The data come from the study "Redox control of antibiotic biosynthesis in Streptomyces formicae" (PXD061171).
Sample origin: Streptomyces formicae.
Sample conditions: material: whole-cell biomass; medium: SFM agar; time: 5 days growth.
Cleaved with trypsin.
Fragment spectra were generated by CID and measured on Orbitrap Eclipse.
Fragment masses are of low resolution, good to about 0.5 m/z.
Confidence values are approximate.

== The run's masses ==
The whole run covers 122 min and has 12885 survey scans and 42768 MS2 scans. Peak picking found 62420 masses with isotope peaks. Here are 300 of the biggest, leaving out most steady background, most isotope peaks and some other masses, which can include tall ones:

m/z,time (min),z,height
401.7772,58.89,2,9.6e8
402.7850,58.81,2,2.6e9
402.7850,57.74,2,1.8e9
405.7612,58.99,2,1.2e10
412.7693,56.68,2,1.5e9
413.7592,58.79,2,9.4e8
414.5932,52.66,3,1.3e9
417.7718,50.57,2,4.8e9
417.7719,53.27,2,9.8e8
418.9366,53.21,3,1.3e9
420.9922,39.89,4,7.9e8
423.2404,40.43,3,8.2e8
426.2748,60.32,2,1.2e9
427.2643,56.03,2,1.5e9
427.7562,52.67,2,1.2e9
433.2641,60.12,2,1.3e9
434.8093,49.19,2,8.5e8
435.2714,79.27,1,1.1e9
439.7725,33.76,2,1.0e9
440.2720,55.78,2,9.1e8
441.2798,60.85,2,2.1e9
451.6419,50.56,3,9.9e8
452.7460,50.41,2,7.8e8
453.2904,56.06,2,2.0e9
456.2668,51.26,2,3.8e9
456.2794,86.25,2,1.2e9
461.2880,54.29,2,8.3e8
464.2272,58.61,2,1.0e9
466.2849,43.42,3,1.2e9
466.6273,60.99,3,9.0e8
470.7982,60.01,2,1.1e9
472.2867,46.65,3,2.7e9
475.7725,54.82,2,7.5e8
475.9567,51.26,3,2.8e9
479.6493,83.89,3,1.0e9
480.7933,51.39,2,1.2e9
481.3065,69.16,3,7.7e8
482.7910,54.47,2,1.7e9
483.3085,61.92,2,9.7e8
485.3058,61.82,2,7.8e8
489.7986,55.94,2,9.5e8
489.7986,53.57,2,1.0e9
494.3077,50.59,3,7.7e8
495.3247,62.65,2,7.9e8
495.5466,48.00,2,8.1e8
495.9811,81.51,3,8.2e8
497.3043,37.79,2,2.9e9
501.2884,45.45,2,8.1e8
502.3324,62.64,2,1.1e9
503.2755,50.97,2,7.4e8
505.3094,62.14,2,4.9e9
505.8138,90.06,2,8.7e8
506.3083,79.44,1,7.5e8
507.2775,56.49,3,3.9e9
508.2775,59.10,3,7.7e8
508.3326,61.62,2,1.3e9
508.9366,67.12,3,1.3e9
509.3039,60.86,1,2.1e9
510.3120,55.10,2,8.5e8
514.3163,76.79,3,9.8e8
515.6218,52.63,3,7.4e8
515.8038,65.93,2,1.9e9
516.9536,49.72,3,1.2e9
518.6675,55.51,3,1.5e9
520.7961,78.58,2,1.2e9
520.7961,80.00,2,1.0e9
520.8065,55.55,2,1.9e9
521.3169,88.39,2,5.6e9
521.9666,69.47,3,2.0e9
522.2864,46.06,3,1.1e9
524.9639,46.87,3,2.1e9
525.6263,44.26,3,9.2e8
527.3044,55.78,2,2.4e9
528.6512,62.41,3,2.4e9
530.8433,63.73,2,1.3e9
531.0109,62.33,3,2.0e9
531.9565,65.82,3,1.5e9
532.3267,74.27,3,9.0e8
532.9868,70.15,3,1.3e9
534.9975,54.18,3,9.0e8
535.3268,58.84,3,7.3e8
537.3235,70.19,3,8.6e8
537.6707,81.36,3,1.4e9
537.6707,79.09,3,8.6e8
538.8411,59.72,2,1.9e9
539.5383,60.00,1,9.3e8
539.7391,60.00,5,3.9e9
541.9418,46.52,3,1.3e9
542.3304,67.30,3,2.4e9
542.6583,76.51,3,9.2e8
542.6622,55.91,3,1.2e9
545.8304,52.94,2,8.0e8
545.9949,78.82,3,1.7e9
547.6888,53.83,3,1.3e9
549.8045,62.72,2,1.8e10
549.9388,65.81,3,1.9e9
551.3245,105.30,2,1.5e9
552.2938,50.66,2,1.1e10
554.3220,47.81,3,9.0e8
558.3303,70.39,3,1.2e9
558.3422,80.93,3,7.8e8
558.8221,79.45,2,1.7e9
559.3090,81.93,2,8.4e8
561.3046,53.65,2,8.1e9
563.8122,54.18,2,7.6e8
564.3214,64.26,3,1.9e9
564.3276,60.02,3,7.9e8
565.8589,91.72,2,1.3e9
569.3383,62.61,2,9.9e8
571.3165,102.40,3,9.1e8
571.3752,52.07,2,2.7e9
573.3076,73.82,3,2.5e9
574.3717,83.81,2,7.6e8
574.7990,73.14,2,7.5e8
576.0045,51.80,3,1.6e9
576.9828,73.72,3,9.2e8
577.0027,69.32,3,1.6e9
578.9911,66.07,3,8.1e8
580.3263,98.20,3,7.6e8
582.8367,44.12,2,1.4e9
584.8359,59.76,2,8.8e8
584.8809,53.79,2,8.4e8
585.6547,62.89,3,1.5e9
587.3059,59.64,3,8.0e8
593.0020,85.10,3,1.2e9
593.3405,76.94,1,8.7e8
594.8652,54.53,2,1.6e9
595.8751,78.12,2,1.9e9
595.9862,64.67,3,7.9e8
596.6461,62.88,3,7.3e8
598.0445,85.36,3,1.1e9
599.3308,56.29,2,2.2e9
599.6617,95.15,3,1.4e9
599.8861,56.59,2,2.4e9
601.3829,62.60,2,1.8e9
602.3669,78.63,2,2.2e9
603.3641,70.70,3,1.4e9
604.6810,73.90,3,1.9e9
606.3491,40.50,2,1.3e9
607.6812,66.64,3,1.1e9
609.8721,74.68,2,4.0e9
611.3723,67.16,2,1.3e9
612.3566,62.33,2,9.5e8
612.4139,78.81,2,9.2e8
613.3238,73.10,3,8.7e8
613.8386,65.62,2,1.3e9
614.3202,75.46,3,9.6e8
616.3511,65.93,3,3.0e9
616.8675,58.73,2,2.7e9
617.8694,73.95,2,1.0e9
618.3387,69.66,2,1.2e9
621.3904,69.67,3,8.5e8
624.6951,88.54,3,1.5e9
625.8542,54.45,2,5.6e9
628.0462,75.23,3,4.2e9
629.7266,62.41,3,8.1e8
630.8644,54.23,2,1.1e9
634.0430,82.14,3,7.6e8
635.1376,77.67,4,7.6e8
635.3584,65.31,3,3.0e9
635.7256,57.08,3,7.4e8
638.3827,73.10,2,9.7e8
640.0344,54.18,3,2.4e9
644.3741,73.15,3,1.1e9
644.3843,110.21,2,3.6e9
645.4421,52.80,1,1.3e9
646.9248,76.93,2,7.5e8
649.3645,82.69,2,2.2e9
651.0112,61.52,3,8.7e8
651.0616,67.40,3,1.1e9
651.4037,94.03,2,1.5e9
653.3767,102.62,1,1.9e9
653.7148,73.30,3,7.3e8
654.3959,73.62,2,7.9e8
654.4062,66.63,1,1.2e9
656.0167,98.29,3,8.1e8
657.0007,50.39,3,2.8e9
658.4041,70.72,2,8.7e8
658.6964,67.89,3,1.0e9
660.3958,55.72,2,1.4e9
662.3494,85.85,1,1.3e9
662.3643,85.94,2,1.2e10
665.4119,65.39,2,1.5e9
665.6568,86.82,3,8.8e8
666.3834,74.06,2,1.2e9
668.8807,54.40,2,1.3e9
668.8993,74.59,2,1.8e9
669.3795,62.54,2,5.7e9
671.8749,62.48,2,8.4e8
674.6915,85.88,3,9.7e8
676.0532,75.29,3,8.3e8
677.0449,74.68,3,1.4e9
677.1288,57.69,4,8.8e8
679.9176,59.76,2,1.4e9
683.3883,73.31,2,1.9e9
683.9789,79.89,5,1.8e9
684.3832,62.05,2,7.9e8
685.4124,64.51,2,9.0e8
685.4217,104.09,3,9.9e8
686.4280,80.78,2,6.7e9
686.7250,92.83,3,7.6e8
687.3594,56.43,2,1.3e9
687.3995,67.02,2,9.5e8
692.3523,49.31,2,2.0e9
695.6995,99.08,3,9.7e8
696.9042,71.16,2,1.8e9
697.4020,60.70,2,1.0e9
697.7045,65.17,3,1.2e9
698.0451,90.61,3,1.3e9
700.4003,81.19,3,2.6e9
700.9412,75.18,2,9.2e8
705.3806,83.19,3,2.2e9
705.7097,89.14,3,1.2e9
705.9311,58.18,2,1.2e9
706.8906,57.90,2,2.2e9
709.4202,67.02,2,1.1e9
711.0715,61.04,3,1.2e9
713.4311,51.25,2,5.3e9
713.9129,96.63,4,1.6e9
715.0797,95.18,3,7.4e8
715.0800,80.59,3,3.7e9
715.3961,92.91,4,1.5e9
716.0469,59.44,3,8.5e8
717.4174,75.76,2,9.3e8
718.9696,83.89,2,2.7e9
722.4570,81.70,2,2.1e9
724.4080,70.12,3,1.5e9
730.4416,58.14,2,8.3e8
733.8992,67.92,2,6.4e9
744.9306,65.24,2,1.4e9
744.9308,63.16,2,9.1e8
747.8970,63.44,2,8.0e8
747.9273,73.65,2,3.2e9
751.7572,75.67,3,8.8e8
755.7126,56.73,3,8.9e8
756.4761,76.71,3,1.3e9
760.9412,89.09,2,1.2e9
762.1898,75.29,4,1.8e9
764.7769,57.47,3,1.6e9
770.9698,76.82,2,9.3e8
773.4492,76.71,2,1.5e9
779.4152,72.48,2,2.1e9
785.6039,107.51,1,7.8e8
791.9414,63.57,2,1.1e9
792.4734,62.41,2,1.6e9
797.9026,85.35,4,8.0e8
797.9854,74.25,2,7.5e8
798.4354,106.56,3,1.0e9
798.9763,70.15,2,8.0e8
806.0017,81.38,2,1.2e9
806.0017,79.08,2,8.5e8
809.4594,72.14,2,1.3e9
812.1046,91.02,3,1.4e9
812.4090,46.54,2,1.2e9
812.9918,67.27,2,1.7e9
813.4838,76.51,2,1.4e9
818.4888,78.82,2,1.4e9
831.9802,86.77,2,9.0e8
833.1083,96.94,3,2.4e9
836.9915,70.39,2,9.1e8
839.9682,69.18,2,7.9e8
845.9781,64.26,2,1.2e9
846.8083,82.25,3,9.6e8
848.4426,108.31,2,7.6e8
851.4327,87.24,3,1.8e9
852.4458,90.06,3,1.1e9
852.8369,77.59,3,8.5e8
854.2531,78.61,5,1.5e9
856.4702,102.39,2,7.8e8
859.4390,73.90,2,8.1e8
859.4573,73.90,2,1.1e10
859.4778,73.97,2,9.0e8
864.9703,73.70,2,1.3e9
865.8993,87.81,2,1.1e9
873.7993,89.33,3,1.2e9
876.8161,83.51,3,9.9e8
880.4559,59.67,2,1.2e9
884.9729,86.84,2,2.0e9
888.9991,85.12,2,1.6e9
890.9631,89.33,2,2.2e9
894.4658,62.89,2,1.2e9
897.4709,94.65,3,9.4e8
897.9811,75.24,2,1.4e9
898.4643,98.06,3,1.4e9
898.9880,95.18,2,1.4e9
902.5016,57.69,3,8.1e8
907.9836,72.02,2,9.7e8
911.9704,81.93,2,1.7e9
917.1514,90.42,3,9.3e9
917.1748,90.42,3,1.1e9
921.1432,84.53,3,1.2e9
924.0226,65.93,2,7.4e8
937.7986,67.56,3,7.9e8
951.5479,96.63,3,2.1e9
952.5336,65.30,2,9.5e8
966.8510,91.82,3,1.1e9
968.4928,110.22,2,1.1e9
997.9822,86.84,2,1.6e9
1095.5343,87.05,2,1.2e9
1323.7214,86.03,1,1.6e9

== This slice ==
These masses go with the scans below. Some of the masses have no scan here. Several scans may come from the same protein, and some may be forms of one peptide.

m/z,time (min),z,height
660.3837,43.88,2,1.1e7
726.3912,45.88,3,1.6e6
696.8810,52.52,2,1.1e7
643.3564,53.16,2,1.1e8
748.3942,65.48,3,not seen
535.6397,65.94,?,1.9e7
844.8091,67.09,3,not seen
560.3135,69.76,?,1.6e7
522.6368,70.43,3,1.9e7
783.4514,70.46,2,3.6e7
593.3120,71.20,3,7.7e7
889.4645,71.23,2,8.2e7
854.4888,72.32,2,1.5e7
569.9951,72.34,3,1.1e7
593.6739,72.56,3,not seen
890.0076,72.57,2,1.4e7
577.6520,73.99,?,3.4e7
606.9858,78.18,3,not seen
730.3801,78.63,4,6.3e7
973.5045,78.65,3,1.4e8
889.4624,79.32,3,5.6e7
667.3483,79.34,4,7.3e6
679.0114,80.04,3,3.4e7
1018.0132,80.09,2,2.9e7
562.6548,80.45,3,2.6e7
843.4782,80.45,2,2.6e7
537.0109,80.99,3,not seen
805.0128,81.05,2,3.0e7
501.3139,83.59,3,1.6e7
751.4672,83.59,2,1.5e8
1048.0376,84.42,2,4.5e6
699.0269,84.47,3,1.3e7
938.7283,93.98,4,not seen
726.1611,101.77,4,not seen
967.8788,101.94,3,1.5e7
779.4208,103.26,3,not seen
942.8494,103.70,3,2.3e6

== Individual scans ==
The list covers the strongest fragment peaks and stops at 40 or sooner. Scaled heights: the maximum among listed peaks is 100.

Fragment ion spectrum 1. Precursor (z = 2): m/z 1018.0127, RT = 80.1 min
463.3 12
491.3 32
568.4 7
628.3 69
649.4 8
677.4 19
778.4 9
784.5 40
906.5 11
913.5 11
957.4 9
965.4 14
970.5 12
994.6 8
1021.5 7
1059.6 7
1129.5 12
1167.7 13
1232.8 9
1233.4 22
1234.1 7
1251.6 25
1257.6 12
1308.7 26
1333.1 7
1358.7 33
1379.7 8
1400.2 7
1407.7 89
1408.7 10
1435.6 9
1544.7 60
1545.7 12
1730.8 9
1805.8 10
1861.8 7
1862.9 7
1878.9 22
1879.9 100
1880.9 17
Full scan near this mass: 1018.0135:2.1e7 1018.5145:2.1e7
Suggested sequence: (tmtpro)-WWTQDTEGVPGVAER
Certainty: 99%
Source protein: Integrin-like protein (KY5_0758c, A0A291Q2R0)
Peak labels:
* 628.3 = y6
* 784.5 = y8
* 913.5 = y9
* 1129.5 = y11
* 1257.6 = y12
* 1358.7 = y13
* 1544.7 = y14
* 491.3 = b1
* 677.4 = b2
* 778.4 = b3
* 906.5 = b4
* 1021.5 = b5
* 1251.6 = b7
* 1308.7 = b8
* 1407.7 = b9
* 463.3 = a1
* 649.4 = a2
* 1379.7 = a9
* 1408.7 = b9 isotope
* 1545.7 = y14 isotope

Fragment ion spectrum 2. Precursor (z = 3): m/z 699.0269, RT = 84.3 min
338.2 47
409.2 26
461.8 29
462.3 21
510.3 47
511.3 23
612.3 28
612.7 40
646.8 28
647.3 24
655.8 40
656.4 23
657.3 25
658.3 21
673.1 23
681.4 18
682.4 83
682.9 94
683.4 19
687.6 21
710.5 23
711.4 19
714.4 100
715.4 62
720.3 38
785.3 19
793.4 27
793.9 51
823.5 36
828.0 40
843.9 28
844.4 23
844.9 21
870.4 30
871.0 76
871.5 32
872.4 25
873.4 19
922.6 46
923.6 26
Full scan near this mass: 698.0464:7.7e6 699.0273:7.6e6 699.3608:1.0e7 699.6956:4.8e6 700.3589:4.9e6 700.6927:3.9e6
Suggested sequence: (tmtpro)-YEILVDGESAGFTAYR
Certainty: 99%
Source protein: N-acetyltransferase domain-containing protein (KY5_0042c, A0A291Q0C0)
Peak labels:
* 338.2 = y2
* 409.2 = y3
* 510.3 = y4
* 657.3 = y5
* 714.4 = y6
* 785.3 = y7
* 710.5 = b3
* 823.5 = b4
* 922.6 = b5
* 612.7 = b8++
* 655.8 = b9++
* 720.3 = b11++
* 793.9 = b12++
* 843.9 = b13++
* 646.8 = b9-H2O++
* 682.4 = a3
* 923.6 = b5 isotope

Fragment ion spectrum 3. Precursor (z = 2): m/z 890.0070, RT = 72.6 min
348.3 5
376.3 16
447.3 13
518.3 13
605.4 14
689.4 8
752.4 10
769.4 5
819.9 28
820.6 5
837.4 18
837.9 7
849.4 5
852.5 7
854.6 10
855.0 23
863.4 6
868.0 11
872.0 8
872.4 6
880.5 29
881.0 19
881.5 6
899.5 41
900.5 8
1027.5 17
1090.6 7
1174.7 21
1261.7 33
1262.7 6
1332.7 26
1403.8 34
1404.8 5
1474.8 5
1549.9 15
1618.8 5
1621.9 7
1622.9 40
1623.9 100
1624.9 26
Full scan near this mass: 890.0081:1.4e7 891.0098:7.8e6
Suggested sequence: (tmtpro)-AAASFQPLGTAATIR
Certainty: 99%
Source protein: Putative serine protease (KY5_1493, A0A291Q463)
Peak labels:
* 689.4 = y7
* 899.5 = y9
* 1027.5 = y10
* 1174.7 = y11
* 1261.7 = y12
* 1332.7 = y13
* 1403.8 = y14
* 376.3 = b1
* 447.3 = b2
* 518.3 = b3
* 605.4 = b4
* 752.4 = b5
* 880.5 = b6
* 1090.6 = b8
* 863.4 = b6-NH3
* 1474.8 = b13-NH3
* 348.3 = a1
* 852.5 = a6
* 881.0 = prec-H2O++
* 900.5 = y9 isotope
* 1262.7 = y12 isotope
* 1404.8 = y14 isotope

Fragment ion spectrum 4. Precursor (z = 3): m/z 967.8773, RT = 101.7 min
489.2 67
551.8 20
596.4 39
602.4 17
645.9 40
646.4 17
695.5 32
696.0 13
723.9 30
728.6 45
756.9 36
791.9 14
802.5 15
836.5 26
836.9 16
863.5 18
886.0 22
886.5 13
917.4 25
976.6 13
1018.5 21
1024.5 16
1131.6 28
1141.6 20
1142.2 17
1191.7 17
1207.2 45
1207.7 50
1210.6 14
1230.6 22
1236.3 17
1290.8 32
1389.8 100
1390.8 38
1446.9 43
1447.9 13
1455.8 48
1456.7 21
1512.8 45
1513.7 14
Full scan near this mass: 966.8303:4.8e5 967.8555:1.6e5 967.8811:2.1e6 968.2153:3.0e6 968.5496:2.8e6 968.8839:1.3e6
Suggested sequence: (tmtpro)-VTGSTILSGAVVGPGAVITDSLIGEGAR
Certainty: 90%
Source protein: N-acetylglucosamine-1-phosphate uridyltransferase / Glucosamine-1-phosphate N-acetyltransferase (KY5_3204c, A0A291Q9B9)
Peak labels:
* 489.2 = y5
* 602.4 = y6
* 802.5 = y8
* 917.4 = y9
* 1018.5 = y10
* 1131.6 = y11
* 1230.6 = y12
* 1455.8 = y15
* 728.6 = y15++
* 1512.8 = y16
* 756.9 = y16++
* 863.5 = b6
* 976.6 = b7
* 1191.7 = b10
* 596.4 = b10++
* 1290.8 = b11
* 645.9 = b11++
* 1389.8 = b12
* 695.5 = b12++
* 1446.9 = b13
* 723.9 = b13++
* 836.5 = b16++
* 886.0 = b17++
* 1207.7 = b23++
* 791.9 = b15-H2O++
* 1141.6 = b22-H2O++
* 1390.8 = b12 isotope
* 1447.9 = b13 isotope
* 1456.7 = y15 isotope
* 1513.7 = y16 isotope

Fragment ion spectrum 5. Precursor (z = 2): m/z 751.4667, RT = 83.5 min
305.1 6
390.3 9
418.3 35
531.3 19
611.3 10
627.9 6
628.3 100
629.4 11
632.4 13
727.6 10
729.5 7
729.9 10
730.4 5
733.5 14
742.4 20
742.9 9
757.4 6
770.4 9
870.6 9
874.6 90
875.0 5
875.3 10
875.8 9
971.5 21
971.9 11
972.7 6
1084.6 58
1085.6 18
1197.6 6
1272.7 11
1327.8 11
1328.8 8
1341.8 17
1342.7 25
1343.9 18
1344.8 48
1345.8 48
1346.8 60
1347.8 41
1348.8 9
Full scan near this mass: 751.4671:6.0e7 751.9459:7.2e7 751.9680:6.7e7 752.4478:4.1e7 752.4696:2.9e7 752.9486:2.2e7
Suggested sequence: (tmtpro)-LLTLEPGTVVR
Certainty: 99%
Source protein: Hydrolase in cluster with formaldehyde/S-nitrosomycothiol reductase MscR (KY5_7791, A0A291QM78)
Peak labels:
* 628.3 = y6
* 757.4 = y7
* 870.6 = y8
* 971.5 = y9
* 1084.6 = y10
* 418.3 = b1
* 632.4 = b3
* 874.6 = b5
* 1327.8 = b10
* 611.3 = y6-NH3
* 727.6 = b4-H2O
* 390.3 = a1
* 531.3 = y5 or b2
* 742.4 = prec-H2O++
* 629.4 = y6 isotope
* 1085.6 = y10 isotope
* 1328.8 = b10 isotope

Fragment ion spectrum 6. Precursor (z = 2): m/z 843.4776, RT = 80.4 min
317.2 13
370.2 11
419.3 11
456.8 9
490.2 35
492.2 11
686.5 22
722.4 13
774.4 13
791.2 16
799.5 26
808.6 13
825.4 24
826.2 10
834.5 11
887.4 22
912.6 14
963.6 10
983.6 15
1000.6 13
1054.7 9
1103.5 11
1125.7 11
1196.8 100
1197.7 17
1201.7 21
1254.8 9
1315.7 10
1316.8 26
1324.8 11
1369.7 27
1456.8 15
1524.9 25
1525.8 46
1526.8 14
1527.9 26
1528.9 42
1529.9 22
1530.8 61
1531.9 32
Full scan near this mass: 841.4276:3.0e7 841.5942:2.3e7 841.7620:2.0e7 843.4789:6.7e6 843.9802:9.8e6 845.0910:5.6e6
Suggested sequence: (tmtpro)-GGAPVILAAAEDAAR
Certainty: 99%
Source protein: Acetyltransferase (KY5_2410, A0A291Q7A0)
Peak labels:
* 317.2 = y3
* 774.4 = y8
* 887.4 = y9
* 1000.6 = y10
* 1196.8 = y12
* 1324.8 = y14
* 419.3 = b2
* 490.2 = b3
* 686.5 = b5
* 799.5 = b6
* 912.6 = b7
* 983.6 = b8
* 1054.7 = b9
* 1125.7 = b10
* 1254.8 = b11
* 1369.7 = b12
* 834.5 = prec-H2O++
* 1197.7 = y12 isotope

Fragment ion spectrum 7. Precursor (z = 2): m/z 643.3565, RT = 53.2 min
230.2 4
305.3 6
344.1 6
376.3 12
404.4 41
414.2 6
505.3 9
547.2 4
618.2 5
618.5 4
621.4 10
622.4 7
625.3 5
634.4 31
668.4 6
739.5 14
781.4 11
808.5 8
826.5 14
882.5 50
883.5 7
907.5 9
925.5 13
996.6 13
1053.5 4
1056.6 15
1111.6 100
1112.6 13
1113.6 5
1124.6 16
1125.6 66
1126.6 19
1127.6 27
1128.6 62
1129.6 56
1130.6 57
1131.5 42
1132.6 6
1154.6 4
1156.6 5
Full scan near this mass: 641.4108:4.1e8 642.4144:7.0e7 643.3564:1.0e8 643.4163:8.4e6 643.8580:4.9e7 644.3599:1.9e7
Suggested sequence: (tmtpro)-VTYASVADR
Certainty: 99%
Source protein: Mycothiol-dependent maleylpyruvate isomerase metal-binding domain-containing protein (KY5_4139c, A0A291QCD9)
Peak labels:
* 547.2 = y5
* 618.5 = y6
* 781.4 = y7
* 882.5 = y8
* 404.4 = b1
* 505.3 = b2
* 668.4 = b3
* 739.5 = b4
* 826.5 = b5
* 925.5 = b6
* 996.6 = b7
* 1111.6 = b8
* 808.5 = b5-H2O
* 907.5 = b6-H2O
* 376.3 = a1
* 634.4 = prec-H2O++
* 883.5 = y8 isotope
* 1112.6 = b8 isotope

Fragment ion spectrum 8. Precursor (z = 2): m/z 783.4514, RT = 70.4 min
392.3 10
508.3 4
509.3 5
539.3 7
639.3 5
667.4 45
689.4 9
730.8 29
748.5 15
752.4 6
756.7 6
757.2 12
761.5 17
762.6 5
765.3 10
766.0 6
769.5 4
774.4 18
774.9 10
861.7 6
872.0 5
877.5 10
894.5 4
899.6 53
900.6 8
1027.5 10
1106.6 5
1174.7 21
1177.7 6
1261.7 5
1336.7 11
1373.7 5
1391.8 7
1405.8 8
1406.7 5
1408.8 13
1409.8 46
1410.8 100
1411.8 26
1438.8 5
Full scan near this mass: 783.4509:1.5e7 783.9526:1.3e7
Compared with scan 3, this peptide measures about 213.11 Da lighter. Shared peaks include that scan's y7, y9, y10 and y11. Shifted by that mass: that scan's b4 to 392.3 (b1 here), b5 to 539.3 (b2 here), b6 to 667.4 (b3 here), b8 to 877.5 (b5 here).
Suggested sequence: (tmtpro)-SFQPLGTAATIR
Certainty: 99%
Source protein: Putative serine protease (KY5_1493, A0A291Q463)
Peak labels:
* 689.4 = y7
* 899.6 = y9
* 1027.5 = y10
* 1174.7 = y11
* 392.3 = b1
* 539.3 = b2
* 667.4 = b3
* 877.5 = b5
* 1106.6 = b8
* 1177.7 = b9
* 1391.8 = b11
* 1261.7 = b10-NH3
* 1373.7 = b11-H2O
* 639.3 = a3
* 774.4 = prec-H2O++
* 900.6 = y9 isotope

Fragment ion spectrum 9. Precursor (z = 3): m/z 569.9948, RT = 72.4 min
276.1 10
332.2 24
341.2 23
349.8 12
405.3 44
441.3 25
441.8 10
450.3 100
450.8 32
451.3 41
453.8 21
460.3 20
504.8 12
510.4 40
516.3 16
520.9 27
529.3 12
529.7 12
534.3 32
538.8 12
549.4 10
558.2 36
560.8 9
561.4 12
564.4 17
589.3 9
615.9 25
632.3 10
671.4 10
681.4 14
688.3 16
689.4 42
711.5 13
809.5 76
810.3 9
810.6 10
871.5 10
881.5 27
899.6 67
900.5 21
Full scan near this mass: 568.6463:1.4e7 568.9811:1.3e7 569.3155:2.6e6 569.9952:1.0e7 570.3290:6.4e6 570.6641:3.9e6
Relative to scan 3, the neutral mass is about 71.04 Da lighter. The peaks in common include scan 3's y7 and y9. Shifted by that mass: scan 3's b4 to 534.3 (b3 here), b5 to 681.4 (b4 here), b6 to 809.5 (b5 here).
Suggested sequence: (tmtpro)-AASFQPLGTAATIR
Certainty: 90%
Source protein: Putative serine protease (KY5_1493, A0A291Q463)
Peak labels:
* 460.3 = y4
* 632.3 = y6
* 689.4 = y7
* 899.6 = y9
* 450.3 = y9++
* 534.3 = b3
* 681.4 = b4
* 809.5 = b5
* 405.3 = b5++
* 510.4 = b7++
* 538.8 = b8++
* 589.3 = b9++
* 671.4 = y7-H2O
* 881.5 = y9-H2O
* 516.3 = b3-H2O
* 615.9 = b10-H2O++
* 810.3 = b5 isotope
* 900.5 = y9 isotope

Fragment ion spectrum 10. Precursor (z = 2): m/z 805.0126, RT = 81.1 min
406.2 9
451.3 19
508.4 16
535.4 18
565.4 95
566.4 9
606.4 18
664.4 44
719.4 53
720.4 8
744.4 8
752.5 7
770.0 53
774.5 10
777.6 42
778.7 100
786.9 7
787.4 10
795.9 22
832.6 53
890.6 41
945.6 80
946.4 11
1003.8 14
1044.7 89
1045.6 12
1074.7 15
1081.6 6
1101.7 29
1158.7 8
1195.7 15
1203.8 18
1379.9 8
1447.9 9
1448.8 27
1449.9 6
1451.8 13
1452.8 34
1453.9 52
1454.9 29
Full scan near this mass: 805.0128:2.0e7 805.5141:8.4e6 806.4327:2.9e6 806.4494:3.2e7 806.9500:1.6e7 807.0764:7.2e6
Suggested sequence: (tmtpro)-TEAILLVGGK(tmtpro)
Certainty: 99%
Source protein: N-acetylglucosamine-1-phosphate uridyltransferase / Glucosamine-1-phosphate N-acetyltransferase (KY5_3204c, A0A291Q9B9)
Peak labels:
* 451.3 = y1
* 508.4 = y2
* 565.4 = y3
* 664.4 = y4
* 777.6 = y5
* 890.6 = y6
* 1003.8 = y7
* 1074.7 = y8
* 1203.8 = y9
* 406.2 = b1
* 535.4 = b2
* 606.4 = b3
* 719.4 = b4
* 832.6 = b5
* 945.6 = b6
* 1044.7 = b7
* 1101.7 = b8
* 1158.7 = b9
* 795.9 = prec-H2O++
* 566.4 = y3 isotope
* 720.4 = b4 isotope
* 1045.6 = b7 isotope

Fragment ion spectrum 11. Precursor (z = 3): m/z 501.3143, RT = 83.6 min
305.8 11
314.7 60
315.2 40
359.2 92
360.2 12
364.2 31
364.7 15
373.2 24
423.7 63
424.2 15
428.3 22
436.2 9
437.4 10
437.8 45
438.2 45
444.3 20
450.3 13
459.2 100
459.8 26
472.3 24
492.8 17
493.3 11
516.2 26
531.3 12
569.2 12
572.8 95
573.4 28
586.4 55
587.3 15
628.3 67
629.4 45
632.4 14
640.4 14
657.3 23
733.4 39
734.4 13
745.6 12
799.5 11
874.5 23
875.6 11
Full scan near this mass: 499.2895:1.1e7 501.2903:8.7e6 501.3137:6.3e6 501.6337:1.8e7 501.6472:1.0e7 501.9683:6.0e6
The same neutral mass as scan 5, at another charge and at about the same time. Recurring here: scan 5's b3, b5 and y6.
Suggested sequence: (tmtpro)-LLTLEPGTVVR
Certainty: 90%
Source protein: Hydrolase in cluster with formaldehyde/S-nitrosomycothiol reductase MscR (KY5_7791, A0A291QM78)
Peak labels:
* 373.2 = y3
* 628.3 = y6
* 314.7 = y6++
* 436.2 = y8++
* 632.4 = b3
* 745.6 = b4
* 874.5 = b5
* 437.8 = b5++
* 531.3 = y5 or b2
* 875.6 = b5 isotope

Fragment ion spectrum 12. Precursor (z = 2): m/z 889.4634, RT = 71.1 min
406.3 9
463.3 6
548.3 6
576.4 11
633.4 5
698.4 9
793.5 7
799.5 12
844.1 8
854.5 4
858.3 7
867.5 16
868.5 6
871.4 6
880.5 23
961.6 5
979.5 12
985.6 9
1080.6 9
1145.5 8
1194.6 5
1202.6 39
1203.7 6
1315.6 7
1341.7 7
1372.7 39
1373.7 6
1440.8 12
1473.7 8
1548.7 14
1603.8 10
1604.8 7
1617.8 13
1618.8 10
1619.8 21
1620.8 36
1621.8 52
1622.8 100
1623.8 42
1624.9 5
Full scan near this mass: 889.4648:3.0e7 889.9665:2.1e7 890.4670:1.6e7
Suggested sequence: (tmtpro)-TGLGC(cam)SVTGGFVYR
Certainty: 99%
Source protein: Glucose/Sorbosone dehydrogenase domain-containing protein (KY5_7990c, A0A291QN65)
Peak labels:
* 698.4 = y6
* 799.5 = y7
* 985.6 = y9
* 1145.5 = y10
* 1202.6 = y11
* 1315.6 = y12
* 1372.7 = y13
* 406.3 = b1
* 463.3 = b2
* 576.4 = b3
* 633.4 = b4
* 793.5 = b5
* 979.5 = b7
* 1080.6 = b8
* 1194.6 = b10
* 1341.7 = b11
* 1440.8 = b12
* 1603.8 = b13
* 961.6 = b7-H2O
* 548.3 = a3
* 1203.7 = y11 isotope
* 1373.7 = y13 isotope
* 1604.8 = b13 isotope

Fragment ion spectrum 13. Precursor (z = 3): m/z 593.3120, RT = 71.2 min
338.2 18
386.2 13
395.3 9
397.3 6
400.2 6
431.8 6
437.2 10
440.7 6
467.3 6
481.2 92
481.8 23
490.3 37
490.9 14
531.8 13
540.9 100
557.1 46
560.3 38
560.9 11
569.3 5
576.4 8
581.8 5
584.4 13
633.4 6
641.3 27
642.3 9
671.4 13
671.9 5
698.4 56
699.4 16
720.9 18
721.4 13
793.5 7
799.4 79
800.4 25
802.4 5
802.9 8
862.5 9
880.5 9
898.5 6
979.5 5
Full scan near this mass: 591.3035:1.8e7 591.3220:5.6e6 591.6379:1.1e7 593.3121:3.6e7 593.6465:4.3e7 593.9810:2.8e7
Same neutral mass as scan 12, at another charge and at about the same time. Recurring here: scan 12's b3, b4, b7, y6 and y7.
Suggested sequence: (tmtpro)-TGLGC(cam)SVTGGFVYR
Certainty: 99%
Source protein: Glucose/Sorbosone dehydrogenase domain-containing protein (KY5_7990c, A0A291QN65)
Peak labels:
* 338.2 = y2
* 437.2 = y3
* 584.4 = y4
* 641.3 = y5
* 698.4 = y6
* 799.4 = y7
* 400.2 = y7++
* 898.5 = y8
* 576.4 = b3
* 633.4 = b4
* 397.3 = b5++
* 880.5 = b6
* 979.5 = b7
* 490.3 = b7++
* 540.9 = b8++
* 569.3 = b9++
* 671.4 = b11++
* 720.9 = b12++
* 802.9 = b13++
* 862.5 = b6-H2O
* 481.2 = b7-H2O++
* 531.8 = b8-H2O++
* 560.3 = b9-H2O++
* 642.3 = y5 isotope
* 699.4 = y6 isotope
* 800.4 = y7 isotope

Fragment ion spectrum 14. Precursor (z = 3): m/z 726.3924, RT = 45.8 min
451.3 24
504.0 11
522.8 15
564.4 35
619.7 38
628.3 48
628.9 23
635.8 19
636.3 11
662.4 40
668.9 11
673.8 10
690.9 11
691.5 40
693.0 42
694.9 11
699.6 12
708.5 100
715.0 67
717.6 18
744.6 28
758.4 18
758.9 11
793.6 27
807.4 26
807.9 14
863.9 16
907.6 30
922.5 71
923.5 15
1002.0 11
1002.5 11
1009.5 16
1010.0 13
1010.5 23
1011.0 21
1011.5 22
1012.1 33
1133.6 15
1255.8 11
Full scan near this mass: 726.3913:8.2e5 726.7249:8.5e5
Suggested sequence: (tmtpro)-QTQPYPNHNGGDIK(tmtpro)
Certainty: 99%
Source protein: Glucose/Sorbosone dehydrogenase domain-containing protein (KY5_7990c, A0A291QN65)
Peak labels:
* 451.3 = y1
* 564.4 = y2
* 793.6 = y5
* 907.6 = y6
* 522.8 = y7++
* 1255.8 = y9
* 628.3 = y9++
* 758.4 = y11++
* 662.4 = b3
* 922.5 = b5
* 1133.6 = b7
* 635.8 = b8++
* 693.0 = b9++
* 807.4 = b12++
* 1002.5 = b6-NH3
* 863.9 = b13++ or y13-H2O++
* 923.5 = b5 isotope

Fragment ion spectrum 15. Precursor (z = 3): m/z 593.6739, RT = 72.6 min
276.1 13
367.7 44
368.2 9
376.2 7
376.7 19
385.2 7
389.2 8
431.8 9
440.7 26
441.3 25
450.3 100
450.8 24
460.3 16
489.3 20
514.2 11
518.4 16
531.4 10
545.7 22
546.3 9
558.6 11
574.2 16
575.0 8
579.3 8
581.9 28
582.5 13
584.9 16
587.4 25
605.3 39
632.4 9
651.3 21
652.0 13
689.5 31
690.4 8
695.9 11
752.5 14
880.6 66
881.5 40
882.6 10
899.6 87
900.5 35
The same neutral mass as scan 3, at another charge and at about the same time. The peaks in common include that scan's b1, b3, b4, b5, b6, y7 and y9.
Suggested sequence: (tmtpro)-AAASFQPLGTAATIR
Certainty: 99%
Source protein: Putative serine protease (KY5_1493, A0A291Q463)
Peak labels:
* 389.2 = y3
* 460.3 = y4
* 531.4 = y5
* 632.4 = y6
* 689.5 = y7
* 899.6 = y9
* 450.3 = y9++
* 376.2 = b1
* 518.4 = b3
* 605.3 = b4
* 752.5 = b5
* 880.6 = b6
* 489.3 = b7++
* 546.3 = b8++
* 695.9 = b12++
* 587.4 = b4-H2O
* 514.2 = y10++ or y5-NH3
* 690.4 = y7 isotope
* 881.5 = b6 isotope
* 900.5 = y9 isotope

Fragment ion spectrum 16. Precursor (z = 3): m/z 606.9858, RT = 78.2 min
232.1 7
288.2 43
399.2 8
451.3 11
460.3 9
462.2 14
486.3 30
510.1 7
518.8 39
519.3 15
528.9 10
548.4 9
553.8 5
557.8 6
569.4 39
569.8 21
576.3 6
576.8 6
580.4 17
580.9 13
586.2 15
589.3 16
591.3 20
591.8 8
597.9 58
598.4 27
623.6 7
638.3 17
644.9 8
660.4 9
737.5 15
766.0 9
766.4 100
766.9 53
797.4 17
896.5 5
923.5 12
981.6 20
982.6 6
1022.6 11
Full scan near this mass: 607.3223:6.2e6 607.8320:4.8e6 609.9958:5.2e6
Suggested sequence: (tmtpro)-AFDVWVHEQDLR
Certainty: 99%
Source protein: Mycothiol-dependent maleylpyruvate isomerase metal-binding domain-containing protein (KY5_4139c, A0A291QCD9)
Peak labels:
* 288.2 = y2
* 660.4 = y5
* 797.4 = y6
* 399.2 = y6++
* 896.5 = y7
* 591.3 = y9++
* 638.3 = b3
* 737.5 = b4
* 923.5 = b5
* 462.2 = b5++
* 1022.6 = b6
* 580.4 = b7++
* 644.9 = b8++
* 766.4 = b10++

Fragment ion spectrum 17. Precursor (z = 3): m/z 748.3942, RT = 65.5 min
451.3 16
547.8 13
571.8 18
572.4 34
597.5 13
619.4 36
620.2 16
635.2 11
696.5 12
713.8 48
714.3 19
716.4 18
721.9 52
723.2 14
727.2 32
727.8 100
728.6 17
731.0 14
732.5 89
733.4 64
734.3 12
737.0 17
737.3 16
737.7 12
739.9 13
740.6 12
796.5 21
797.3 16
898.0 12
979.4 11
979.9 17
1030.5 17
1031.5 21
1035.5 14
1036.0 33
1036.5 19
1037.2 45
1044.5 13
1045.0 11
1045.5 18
Suggested sequence: (tmtpro)-WQIPAANGASM(ox)GSQHVLR
Certainty: 90%
Source protein: Peptidase M6-like domain-containing protein (KY5_8028c, A0A291QND1)
Peak labels:
* 796.5 = y7
* 1030.5 = y9
* 619.4 = b2
* 732.5 = b3
* 620.2 = b2 isotope

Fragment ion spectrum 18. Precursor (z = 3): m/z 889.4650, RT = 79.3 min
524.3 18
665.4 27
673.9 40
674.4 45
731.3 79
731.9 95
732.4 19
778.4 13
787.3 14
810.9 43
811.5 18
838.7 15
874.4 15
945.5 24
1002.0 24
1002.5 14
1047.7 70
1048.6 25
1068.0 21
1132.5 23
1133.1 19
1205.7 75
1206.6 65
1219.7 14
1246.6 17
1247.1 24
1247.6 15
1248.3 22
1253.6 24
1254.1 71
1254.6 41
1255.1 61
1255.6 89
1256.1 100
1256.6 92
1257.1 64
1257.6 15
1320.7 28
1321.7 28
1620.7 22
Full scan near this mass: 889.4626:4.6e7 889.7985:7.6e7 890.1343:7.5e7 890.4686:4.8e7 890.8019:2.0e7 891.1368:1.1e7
Suggested sequence: (tmtpro)-VELSGGIRDDDTLAAALATGC(cam)TR
Certainty: 90%
Source protein: Phosphoribosyl isomerase A (priA, A0ABY3WVL3)
Peak labels:
* 665.4 = y6
* 778.4 = y7
* 1205.7 = y12
* 1320.7 = y13
* 1068.0 = y21++
* 1132.5 = y22++
* 673.9 = b10++
* 731.9 = b11++
* 838.7 = b13++
* 874.4 = b14++
* 945.5 = b16++
* 1247.1 = b22++
* 1002.0 = b17++ or y20-H2O++
* 1206.6 = y12 isotope
* 1321.7 = y13 isotope

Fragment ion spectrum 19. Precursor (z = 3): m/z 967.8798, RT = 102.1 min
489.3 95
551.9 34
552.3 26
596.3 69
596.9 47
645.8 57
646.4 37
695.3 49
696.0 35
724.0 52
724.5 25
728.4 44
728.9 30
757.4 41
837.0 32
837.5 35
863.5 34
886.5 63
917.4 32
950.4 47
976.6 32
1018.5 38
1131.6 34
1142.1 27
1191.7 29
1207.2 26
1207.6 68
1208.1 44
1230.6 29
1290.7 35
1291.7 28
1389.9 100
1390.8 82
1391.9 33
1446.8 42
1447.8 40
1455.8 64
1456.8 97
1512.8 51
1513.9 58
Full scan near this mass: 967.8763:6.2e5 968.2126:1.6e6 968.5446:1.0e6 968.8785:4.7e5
The same precursor as scan 4 and at about the same time. Recurring here: scan 4's y5, y9, y10, y11, y12, y15, y15++ and y16.
Suggested sequence: (tmtpro)-VTGSTILSGAVVGPGAVITDSLIGEGAR
Certainty: 90%
Source protein: N-acetylglucosamine-1-phosphate uridyltransferase / Glucosamine-1-phosphate N-acetyltransferase (KY5_3204c, A0A291Q9B9)
Peak labels:
* 489.3 = y5
* 917.4 = y9
* 1018.5 = y10
* 1131.6 = y11
* 1230.6 = y12
* 1455.8 = y15
* 728.4 = y15++
* 1512.8 = y16
* 863.5 = b6
* 976.6 = b7
* 1191.7 = b10
* 1290.7 = b11
* 1389.9 = b12
* 1446.8 = b13
* 837.0 = b16++
* 886.5 = b17++
* 1207.6 = b23++
* 1142.1 = b22-H2O++ or b22-NH3++
* 1291.7 = b11 isotope
* 1390.8 = b12 isotope
* 1447.8 = b13 isotope
* 1513.9 = y16 isotope

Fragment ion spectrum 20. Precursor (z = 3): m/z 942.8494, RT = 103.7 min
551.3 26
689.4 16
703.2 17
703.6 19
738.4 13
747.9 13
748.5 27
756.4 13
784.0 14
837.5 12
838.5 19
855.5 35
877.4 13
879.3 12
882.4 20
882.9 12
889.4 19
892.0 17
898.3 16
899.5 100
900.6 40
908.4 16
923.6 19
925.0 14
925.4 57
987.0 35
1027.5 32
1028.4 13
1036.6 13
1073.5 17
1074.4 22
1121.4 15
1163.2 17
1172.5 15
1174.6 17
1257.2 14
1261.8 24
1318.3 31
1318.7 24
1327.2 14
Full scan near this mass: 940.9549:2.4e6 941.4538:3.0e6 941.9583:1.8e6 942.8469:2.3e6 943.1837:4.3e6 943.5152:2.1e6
Compared with scan 3, this peptide measures about 1047.53 Da heavier. Shared peaks include scan 3's y7, y9, y10, y11 and y12.
Suggested sequence: NSIGITGIVPEAVTAAASFQPLGTAATIR
Certainty: 90%
Source protein: Putative serine protease (KY5_1493, A0A291Q463)
Peak labels:
* 689.4 = y7
* 899.5 = y9
* 1027.5 = y10
* 1174.6 = y11
* 1261.8 = y12
* 987.0 = y20++
* 1121.4 = y23++
* 1257.2 = y26++
* 756.4 = b8
* 855.5 = b9
* 747.9 = b16++
* 1327.2 = b28++
* 703.6 = b15-H2O++
* 1028.4 = y10 isotope

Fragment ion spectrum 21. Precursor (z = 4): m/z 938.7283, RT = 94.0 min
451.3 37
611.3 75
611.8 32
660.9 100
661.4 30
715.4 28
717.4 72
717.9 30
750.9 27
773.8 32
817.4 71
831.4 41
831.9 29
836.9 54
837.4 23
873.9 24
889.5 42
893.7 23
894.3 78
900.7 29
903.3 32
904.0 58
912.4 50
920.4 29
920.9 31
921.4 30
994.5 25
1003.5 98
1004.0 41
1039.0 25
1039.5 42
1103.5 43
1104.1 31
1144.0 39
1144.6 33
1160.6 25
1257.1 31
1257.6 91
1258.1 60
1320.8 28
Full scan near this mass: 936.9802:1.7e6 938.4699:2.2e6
Suggested sequence: (tmtpro)-SVEDPNQFVLLEAFADGDAGAAHVGSDHFK(tmtpro)
Certainty: 90%
Source protein: Antibiotic biosynthesis monooxygenase (KY5_4705, A0A291QE38)
Peak labels:
* 451.3 = y1
* 994.5 = y6
* 715.4 = y11++
* 750.9 = y12++
* 836.9 = y14++
* 894.3 = y15++
* 1003.5 = y17++
* 1039.5 = y18++
* 1103.5 = y19++
* 893.7 = y23+++
* 1320.8 = b9
* 873.9 = b13++
* 920.4 = y5-NH3
* 921.4 = y16-NH3++ or y16-H2O++

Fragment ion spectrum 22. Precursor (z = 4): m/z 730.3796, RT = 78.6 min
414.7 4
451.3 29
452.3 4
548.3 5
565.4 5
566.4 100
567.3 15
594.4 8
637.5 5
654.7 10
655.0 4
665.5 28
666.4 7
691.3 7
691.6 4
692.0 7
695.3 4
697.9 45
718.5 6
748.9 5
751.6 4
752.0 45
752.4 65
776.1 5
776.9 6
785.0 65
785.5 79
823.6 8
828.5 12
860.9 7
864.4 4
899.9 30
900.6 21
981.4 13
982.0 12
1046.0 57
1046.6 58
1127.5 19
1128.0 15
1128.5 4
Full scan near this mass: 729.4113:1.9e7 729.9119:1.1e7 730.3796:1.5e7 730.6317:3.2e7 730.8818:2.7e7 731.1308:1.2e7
Suggested sequence: (tmtpro)-QLSDALLHAGADSGSAYEYVDK(tmtpro)
Certainty: 90%
Source protein: Peptidase M6-like domain-containing protein (KY5_8028c, A0A291QND1)
Peak labels:
* 451.3 = y1
* 566.4 = y2
* 665.5 = y3
* 828.5 = y4
* 414.7 = y4++
* 691.6 = b11++
* 748.9 = b12++
* 864.4 = b15++
* 899.9 = b16++
* 981.4 = b17++
* 1046.0 = b18++
* 1127.5 = b19++
* 548.3 = y2-H2O
* 452.3 = y1 isotope
* 567.3 = y2 isotope
* 666.4 = y3 isotope

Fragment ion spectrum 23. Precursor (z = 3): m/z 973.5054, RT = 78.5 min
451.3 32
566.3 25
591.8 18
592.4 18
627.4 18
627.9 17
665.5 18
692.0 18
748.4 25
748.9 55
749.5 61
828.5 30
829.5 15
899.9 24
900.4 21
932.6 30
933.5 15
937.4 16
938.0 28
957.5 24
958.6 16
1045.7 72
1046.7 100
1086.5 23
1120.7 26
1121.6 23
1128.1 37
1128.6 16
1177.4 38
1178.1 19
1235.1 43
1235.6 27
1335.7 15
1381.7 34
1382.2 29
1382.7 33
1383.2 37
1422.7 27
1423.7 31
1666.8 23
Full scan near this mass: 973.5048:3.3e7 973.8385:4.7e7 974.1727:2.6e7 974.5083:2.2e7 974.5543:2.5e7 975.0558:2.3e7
The same neutral mass as scan 22, in a different charge state and at about the same time. The peaks in common include scan 22's b12++, b16++, y1, y2, y3 and y4.
Suggested sequence: (tmtpro)-QLSDALLHAGADSGSAYEYVDK(tmtpro)
Certainty: 99%
Source protein: Peptidase M6-like domain-containing protein (KY5_8028c, A0A291QND1)
Peak labels:
* 451.3 = y1
* 566.3 = y2
* 665.5 = y3
* 828.5 = y4
* 957.5 = y5
* 1120.7 = y6
* 1335.7 = y9
* 1422.7 = y10
* 937.4 = y15++
* 1086.5 = y18++
* 748.4 = b4
* 932.6 = b6
* 1045.7 = b7
* 591.8 = b8++
* 627.4 = b9++
* 1381.7 = b11
* 748.9 = b12++
* 899.9 = b16++
* 1177.4 = b20++
* 1235.1 = b21++
* 1178.1 = y20-H2O++
* 1235.6 = b9-H2O or y21-NH3++
* 829.5 = y4 isotope
* 933.5 = b6 isotope
* 958.6 = y5 isotope
* 1121.6 = y6 isotope

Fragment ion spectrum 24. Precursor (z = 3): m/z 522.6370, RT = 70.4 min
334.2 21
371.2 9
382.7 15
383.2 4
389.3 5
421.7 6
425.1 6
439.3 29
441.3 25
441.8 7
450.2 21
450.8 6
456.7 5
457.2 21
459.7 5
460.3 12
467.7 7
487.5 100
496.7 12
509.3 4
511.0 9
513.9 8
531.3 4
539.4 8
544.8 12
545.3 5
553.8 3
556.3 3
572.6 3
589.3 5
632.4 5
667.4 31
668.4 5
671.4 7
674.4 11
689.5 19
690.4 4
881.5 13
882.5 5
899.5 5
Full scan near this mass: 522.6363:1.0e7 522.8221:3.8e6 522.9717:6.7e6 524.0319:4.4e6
The same neutral mass as scan 8, at another charge and at about the same time. Shared peaks include that scan's b2, b3, y7 and y9.
Suggested sequence: (tmtpro)-SFQPLGTAATIR
Certainty: 99%
Source protein: Putative serine protease (KY5_1493, A0A291Q463)
Peak labels:
* 389.3 = y3
* 460.3 = y4
* 531.3 = y5
* 632.4 = y6
* 689.5 = y7
* 899.5 = y9
* 450.2 = y9++
* 539.4 = b2
* 667.4 = b3
* 382.7 = b4++
* 439.3 = b5++
* 371.2 = y3-H2O
* 441.3 = y9-H2O++
* 544.8 = b8-H2O++
* 668.4 = b3 isotope
* 690.4 = y7 isotope

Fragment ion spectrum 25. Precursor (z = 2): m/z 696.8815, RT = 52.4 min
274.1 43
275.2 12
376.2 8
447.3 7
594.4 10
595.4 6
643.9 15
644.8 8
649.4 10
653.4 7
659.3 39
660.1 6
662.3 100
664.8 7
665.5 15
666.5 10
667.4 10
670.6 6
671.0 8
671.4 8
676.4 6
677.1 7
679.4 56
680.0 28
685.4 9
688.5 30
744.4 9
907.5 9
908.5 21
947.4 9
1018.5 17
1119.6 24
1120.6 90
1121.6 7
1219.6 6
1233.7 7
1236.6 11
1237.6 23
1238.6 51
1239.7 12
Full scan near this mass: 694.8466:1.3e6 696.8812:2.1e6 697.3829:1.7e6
Suggested sequence: (tmtpro)-AAFAGGQPDVR
Certainty: 99%
Source protein: Putative serine protease (KY5_1493, A0A291Q463)
Peak labels:
* 274.1 = y2
* 671.4 = y6
* 376.2 = b1
* 447.3 = b2
* 594.4 = b3
* 665.5 = b4
* 907.5 = b7
* 1119.6 = b9
* 653.4 = y6-H2O

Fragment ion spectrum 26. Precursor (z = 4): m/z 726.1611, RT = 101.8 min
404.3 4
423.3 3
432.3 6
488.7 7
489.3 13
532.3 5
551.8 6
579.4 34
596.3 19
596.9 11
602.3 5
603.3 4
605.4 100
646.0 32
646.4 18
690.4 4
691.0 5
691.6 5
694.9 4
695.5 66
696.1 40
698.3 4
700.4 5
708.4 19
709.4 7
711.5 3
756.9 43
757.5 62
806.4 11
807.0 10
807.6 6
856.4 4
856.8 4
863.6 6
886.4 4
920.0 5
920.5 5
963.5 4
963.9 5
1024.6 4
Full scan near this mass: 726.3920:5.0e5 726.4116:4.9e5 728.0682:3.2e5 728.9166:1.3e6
The same neutral mass as scan 4, in a different charge state and at about the same time. Recurring here: that scan's b6, b10++, b11++, b12++, y5, y6 and y16++.
Suggested sequence: (tmtpro)-VTGSTILSGAVVGPGAVITDSLIGEGAR
Certainty: 90%
Source protein: N-acetylglucosamine-1-phosphate uridyltransferase / Glucosamine-1-phosphate N-acetyltransferase (KY5_3204c, A0A291Q9B9)
Peak labels:
* 432.3 = y4
* 489.3 = y5
* 602.3 = y6
* 756.9 = y16++
* 806.4 = y17++
* 920.0 = y20++
* 963.5 = y21++
* 404.3 = b1
* 863.6 = b6
* 596.3 = b10++
* 646.0 = b11++
* 695.5 = b12++

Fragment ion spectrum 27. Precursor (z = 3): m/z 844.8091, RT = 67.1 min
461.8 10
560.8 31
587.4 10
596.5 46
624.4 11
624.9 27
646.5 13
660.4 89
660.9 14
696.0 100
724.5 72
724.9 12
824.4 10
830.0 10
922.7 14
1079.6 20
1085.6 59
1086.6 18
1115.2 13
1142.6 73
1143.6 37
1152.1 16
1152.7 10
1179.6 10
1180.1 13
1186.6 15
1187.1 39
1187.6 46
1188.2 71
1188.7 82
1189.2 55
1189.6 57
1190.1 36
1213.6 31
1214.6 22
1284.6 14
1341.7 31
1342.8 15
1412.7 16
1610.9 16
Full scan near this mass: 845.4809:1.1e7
Suggested sequence: (tmtpro)-AK(tmtpro)NPTAGAAGPGGTVWLAER
Certainty: 99%
Source protein: Glucose/Sorbosone dehydrogenase domain-containing protein (KY5_7990c, A0A291QN65)
Peak labels:
* 1085.6 = y10
* 1142.6 = y11
* 1213.6 = y12
* 1284.6 = y13
* 1341.7 = y14
* 1412.7 = y15
* 1610.9 = y17
* 922.7 = b3
* 461.8 = b3++
* 560.8 = b5++
* 596.5 = b6++
* 624.9 = b7++
* 660.4 = b8++
* 696.0 = b9++
* 724.5 = b10++
* 830.0 = b13++
* 1115.2 = b18++
* 1180.1 = b19++
* 1086.6 = y10 isotope
* 1143.6 = y11 isotope
* 1214.6 = y12 isotope
* 1342.8 = y14 isotope

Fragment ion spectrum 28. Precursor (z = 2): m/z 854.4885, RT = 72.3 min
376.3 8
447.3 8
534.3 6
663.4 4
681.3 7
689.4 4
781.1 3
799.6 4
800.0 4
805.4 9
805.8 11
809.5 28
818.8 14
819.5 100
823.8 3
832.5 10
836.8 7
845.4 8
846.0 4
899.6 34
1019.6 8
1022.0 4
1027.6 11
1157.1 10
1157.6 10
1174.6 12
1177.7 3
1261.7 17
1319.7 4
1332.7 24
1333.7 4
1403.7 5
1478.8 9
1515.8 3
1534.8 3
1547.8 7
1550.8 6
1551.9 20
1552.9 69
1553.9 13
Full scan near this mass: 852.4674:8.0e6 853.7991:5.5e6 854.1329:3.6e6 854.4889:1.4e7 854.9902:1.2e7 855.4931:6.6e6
Same neutral mass as scan 9, in a different charge state and at about the same time. Shared peaks include that scan's b3, b4, b5, y7 and y9.
Suggested sequence: (tmtpro)-AASFQPLGTAATIR
Certainty: 99%
Source protein: Putative serine protease (KY5_1493, A0A291Q463)
Peak labels:
* 689.4 = y7
* 899.6 = y9
* 1027.6 = y10
* 1174.6 = y11
* 1261.7 = y12
* 1332.7 = y13
* 376.3 = b1
* 447.3 = b2
* 534.3 = b3
* 681.3 = b4
* 809.5 = b5
* 1019.6 = b7
* 1177.7 = b9
* 1319.7 = b11
* 1157.6 = y11-NH3
* 663.4 = b4-H2O
* 1403.7 = b12-NH3
* 1515.8 = b13-H2O
* 845.4 = prec-H2O++
* 1333.7 = y13 isotope

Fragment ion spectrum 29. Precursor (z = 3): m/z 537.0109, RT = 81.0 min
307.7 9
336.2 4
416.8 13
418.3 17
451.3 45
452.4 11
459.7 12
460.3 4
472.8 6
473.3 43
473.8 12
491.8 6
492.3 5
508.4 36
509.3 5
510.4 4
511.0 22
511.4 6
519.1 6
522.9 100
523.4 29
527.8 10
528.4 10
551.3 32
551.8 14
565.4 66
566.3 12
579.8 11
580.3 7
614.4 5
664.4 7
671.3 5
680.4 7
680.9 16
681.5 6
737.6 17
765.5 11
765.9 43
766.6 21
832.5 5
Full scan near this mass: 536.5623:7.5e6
Same neutral mass as scan 10, in a different charge state and at about the same time. Recurring here: scan 10's b5, y1, y2, y3 and y4.
Suggested sequence: (tmtpro)-TEAILLVGGK(tmtpro)
Certainty: 99%
Source protein: N-acetylglucosamine-1-phosphate uridyltransferase / Glucosamine-1-phosphate N-acetyltransferase (KY5_3204c, A0A291Q9B9)
Peak labels:
* 451.3 = y1
* 508.4 = y2
* 565.4 = y3
* 664.4 = y4
* 832.5 = b5
* 416.8 = b5++
* 473.3 = b6++
* 522.9 = b7++
* 551.3 = b8++
* 579.8 = b9++
* 452.4 = y1 isotope
* 509.3 = y2 isotope
* 566.3 = y3 isotope

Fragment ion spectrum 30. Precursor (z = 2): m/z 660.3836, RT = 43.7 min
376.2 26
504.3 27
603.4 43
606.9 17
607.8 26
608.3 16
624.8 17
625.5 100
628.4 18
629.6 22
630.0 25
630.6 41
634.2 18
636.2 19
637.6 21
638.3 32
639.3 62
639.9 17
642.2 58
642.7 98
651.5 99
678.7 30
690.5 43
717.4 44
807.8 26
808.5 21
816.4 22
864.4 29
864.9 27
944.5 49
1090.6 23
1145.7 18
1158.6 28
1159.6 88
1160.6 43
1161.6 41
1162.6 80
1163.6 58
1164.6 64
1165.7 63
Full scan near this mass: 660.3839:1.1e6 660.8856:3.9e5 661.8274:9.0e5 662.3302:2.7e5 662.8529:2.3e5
Suggested sequence: (tmtpro)-AQVSPATVSR
Certainty: 99%
Source protein: Ribose operon repressor (KY5_2897, A0A291Q8V4)
Peak labels:
* 630.6 = y6
* 717.4 = y7
* 816.4 = y8
* 944.5 = y9
* 376.2 = b1
* 504.3 = b2
* 603.4 = b3
* 690.5 = b4
* 1145.7 = b9
* 651.5 = prec-H2O++

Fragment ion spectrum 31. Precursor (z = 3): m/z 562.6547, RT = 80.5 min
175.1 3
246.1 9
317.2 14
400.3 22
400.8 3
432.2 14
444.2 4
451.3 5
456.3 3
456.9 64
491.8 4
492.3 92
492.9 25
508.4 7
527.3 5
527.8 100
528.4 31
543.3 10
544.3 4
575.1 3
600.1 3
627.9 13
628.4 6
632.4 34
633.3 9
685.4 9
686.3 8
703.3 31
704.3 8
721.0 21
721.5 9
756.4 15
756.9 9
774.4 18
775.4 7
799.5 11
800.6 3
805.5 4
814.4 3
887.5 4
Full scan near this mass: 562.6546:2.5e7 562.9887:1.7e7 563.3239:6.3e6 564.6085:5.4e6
The same neutral mass as scan 6, in a different charge state and at about the same time. The peaks in common include scan 6's b6, y3, y8 and y9.
Suggested sequence: (tmtpro)-GGAPVILAAAEDAAR
Certainty: 99%
Source protein: Acetyltransferase (KY5_2410, A0A291Q7A0)
Peak labels:
* 175.1 = y1
* 246.1 = y2
* 317.2 = y3
* 432.2 = y4
* 632.4 = y6
* 703.3 = y7
* 774.4 = y8
* 887.5 = y9
* 444.2 = y9++
* 799.5 = b6
* 400.3 = b6++
* 456.9 = b7++
* 492.3 = b8++
* 527.8 = b9++
* 627.9 = b11++
* 685.4 = b12++
* 721.0 = b13++
* 756.9 = b14++
* 543.3 = y5-H2O
* 633.3 = y6 isotope
* 704.3 = y7 isotope
* 775.4 = y8 isotope
* 800.6 = b6 isotope

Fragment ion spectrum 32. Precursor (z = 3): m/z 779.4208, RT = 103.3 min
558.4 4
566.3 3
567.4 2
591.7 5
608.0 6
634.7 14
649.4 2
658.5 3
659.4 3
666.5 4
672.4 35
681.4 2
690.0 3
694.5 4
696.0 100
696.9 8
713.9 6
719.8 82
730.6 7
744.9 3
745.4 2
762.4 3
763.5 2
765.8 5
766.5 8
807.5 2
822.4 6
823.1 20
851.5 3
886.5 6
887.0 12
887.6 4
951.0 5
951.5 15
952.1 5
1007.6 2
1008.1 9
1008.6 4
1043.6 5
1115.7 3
Suggested sequence: no confident match

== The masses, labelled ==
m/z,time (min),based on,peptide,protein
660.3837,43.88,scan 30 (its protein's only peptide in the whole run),(tmtpro)-AQVSPATVSR,Ribose operon repressor (A0A291Q8V4) (rests on one peptide)
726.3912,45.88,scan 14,(tmtpro)-QTQPYPNHNGGDIK(tmtpro),Glucose/Sorbosone dehydrogenase domain-containing protein (A0A291QN65)
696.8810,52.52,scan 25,(tmtpro)-AAFAGGQPDVR,Putative serine protease (A0A291Q463)
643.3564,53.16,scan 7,(tmtpro)-VTYASVADR,Mycothiol-dependent maleylpyruvate isomerase metal-binding domain-containing protein (A0A291QCD9)
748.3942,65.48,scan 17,(tmtpro)-WQIPAANGASM(ox)GSQHVLR,Peptidase M6-like domain-containing protein (A0A291QND1)
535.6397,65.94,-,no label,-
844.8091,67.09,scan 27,(tmtpro)-AK(tmtpro)NPTAGAAGPGGTVWLAER,Glucose/Sorbosone dehydrogenase domain-containing protein (A0A291QN65)
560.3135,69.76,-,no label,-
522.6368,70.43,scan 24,(tmtpro)-SFQPLGTAATIR,Putative serine protease (A0A291Q463)
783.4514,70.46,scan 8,(tmtpro)-SFQPLGTAATIR,Putative serine protease (A0A291Q463)
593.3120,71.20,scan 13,(tmtpro)-TGLGC(cam)SVTGGFVYR,Glucose/Sorbosone dehydrogenase domain-containing protein (A0A291QN65)
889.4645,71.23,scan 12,(tmtpro)-TGLGC(cam)SVTGGFVYR,Glucose/Sorbosone dehydrogenase domain-containing protein (A0A291QN65)
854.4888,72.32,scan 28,(tmtpro)-AASFQPLGTAATIR,Putative serine protease (A0A291Q463)
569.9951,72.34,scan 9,(tmtpro)-AASFQPLGTAATIR,Putative serine protease (A0A291Q463)
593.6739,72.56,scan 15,(tmtpro)-AAASFQPLGTAATIR,Putative serine protease (A0A291Q463)
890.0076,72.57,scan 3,(tmtpro)-AAASFQPLGTAATIR,Putative serine protease (A0A291Q463)
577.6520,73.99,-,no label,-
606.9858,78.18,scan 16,(tmtpro)-AFDVWVHEQDLR,Mycothiol-dependent maleylpyruvate isomerase metal-binding domain-containing protein (A0A291QCD9)
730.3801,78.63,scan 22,(tmtpro)-QLSDALLHAGADSGSAYEYVDK(tmtpro),Peptidase M6-like domain-containing protein (A0A291QND1)
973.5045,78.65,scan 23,(tmtpro)-QLSDALLHAGADSGSAYEYVDK(tmtpro),Peptidase M6-like domain-containing protein (A0A291QND1)
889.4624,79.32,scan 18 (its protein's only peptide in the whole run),(tmtpro)-VELSGGIRDDDTLAAALATGC(cam)TR,priA (rests on one peptide)
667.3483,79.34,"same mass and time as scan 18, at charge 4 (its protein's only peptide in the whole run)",(tmtpro)-VELSGGIRDDDTLAAALATGC(cam)TR,priA (rests on one peptide)
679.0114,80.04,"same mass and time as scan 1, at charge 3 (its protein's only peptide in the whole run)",(tmtpro)-WWTQDTEGVPGVAER,Integrin-like protein (A0A291Q2R0) (rests on one peptide)
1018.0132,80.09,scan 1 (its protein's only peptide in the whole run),(tmtpro)-WWTQDTEGVPGVAER,Integrin-like protein (A0A291Q2R0) (rests on one peptide)
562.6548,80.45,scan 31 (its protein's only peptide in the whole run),(tmtpro)-GGAPVILAAAEDAAR,Acetyltransferase (A0A291Q7A0) (rests on one peptide)
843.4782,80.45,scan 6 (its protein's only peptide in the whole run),(tmtpro)-GGAPVILAAAEDAAR,Acetyltransferase (A0A291Q7A0) (rests on one peptide)
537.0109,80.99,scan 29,(tmtpro)-TEAILLVGGK(tmtpro),N-acetylglucosamine-1-phosphate uridyltransferase / Glucosamine-1-phosphate N-acetyltransferase (A0A291Q9B9)
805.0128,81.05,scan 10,(tmtpro)-TEAILLVGGK(tmtpro),N-acetylglucosamine-1-phosphate uridyltransferase / Glucosamine-1-phosphate N-acetyltransferase (A0A291Q9B9)
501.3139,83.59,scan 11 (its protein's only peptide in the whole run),(tmtpro)-LLTLEPGTVVR,Hydrolase in cluster with formaldehyde/S-nitrosomycothiol reductase MscR (A0A291QM78) (rests on one peptide)
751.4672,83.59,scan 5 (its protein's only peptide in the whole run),(tmtpro)-LLTLEPGTVVR,Hydrolase in cluster with formaldehyde/S-nitrosomycothiol reductase MscR (A0A291QM78) (rests on one peptide)
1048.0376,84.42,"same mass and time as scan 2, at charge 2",(tmtpro)-YEILVDGESAGFTAYR,N-acetyltransferase domain-containing protein (A0A291Q0C0)
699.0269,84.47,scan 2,(tmtpro)-YEILVDGESAGFTAYR,N-acetyltransferase domain-containing protein (A0A291Q0C0)
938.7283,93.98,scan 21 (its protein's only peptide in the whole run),(tmtpro)-SVEDPNQFVLLEAFADGDAGAAHVGSDHFK(tmtpro),Antibiotic biosynthesis monooxygenase (A0A291QE38) (rests on one peptide)
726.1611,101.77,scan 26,(tmtpro)-VTGSTILSGAVVGPGAVITDSLIGEGAR,N-acetylglucosamine-1-phosphate uridyltransferase / Glucosamine-1-phosphate N-acetyltransferase (A0A291Q9B9)
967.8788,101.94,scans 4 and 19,(tmtpro)-VTGSTILSGAVVGPGAVITDSLIGEGAR,N-acetylglucosamine-1-phosphate uridyltransferase / Glucosamine-1-phosphate N-acetyltransferase (A0A291Q9B9)
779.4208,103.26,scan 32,no label,-
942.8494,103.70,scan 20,NSIGITGIVPEAVTAAASFQPLGTAATIR,Putative serine protease (A0A291Q463)

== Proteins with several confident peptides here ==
- Scans 3, 8, 9, 15, 20, 24, 25 and 28: 5 peptides of Putative serine protease (KY5_1493, A0A291Q463). These scans cover residues 244-272 and 560-570 of its 585 residues.
- Scans 4, 10, 19, 26 and 29: 2 peptides of N-acetylglucosamine-1-phosphate uridyltransferase / Glucosamine-1-phosphate N-acetyltransferase (KY5_3204c, A0A291Q9B9). These scans cover residues 2-11 and 286-313 of its 360 residues.
- Scans 7 and 16: 2 peptides of Mycothiol-dependent maleylpyruvate isomerase metal-binding domain-containing protein (KY5_4139c, A0A291QCD9). These scans cover residues 142-153 and 245-253 of its 274 residues.
- Scans 12, 13, 14 and 27: 3 peptides of Glucose/Sorbosone dehydrogenase domain-containing protein (KY5_7990c, A0A291QN65). These scans cover residues 47-66, 143-156 and 295-308 of its 378 residues.
- Scans 17, 22 and 23: 2 peptides of Peptidase M6-like domain-containing protein (KY5_8028c, A0A291QND1). These scans cover residues 362-379 and 518-539 of its 692 residues.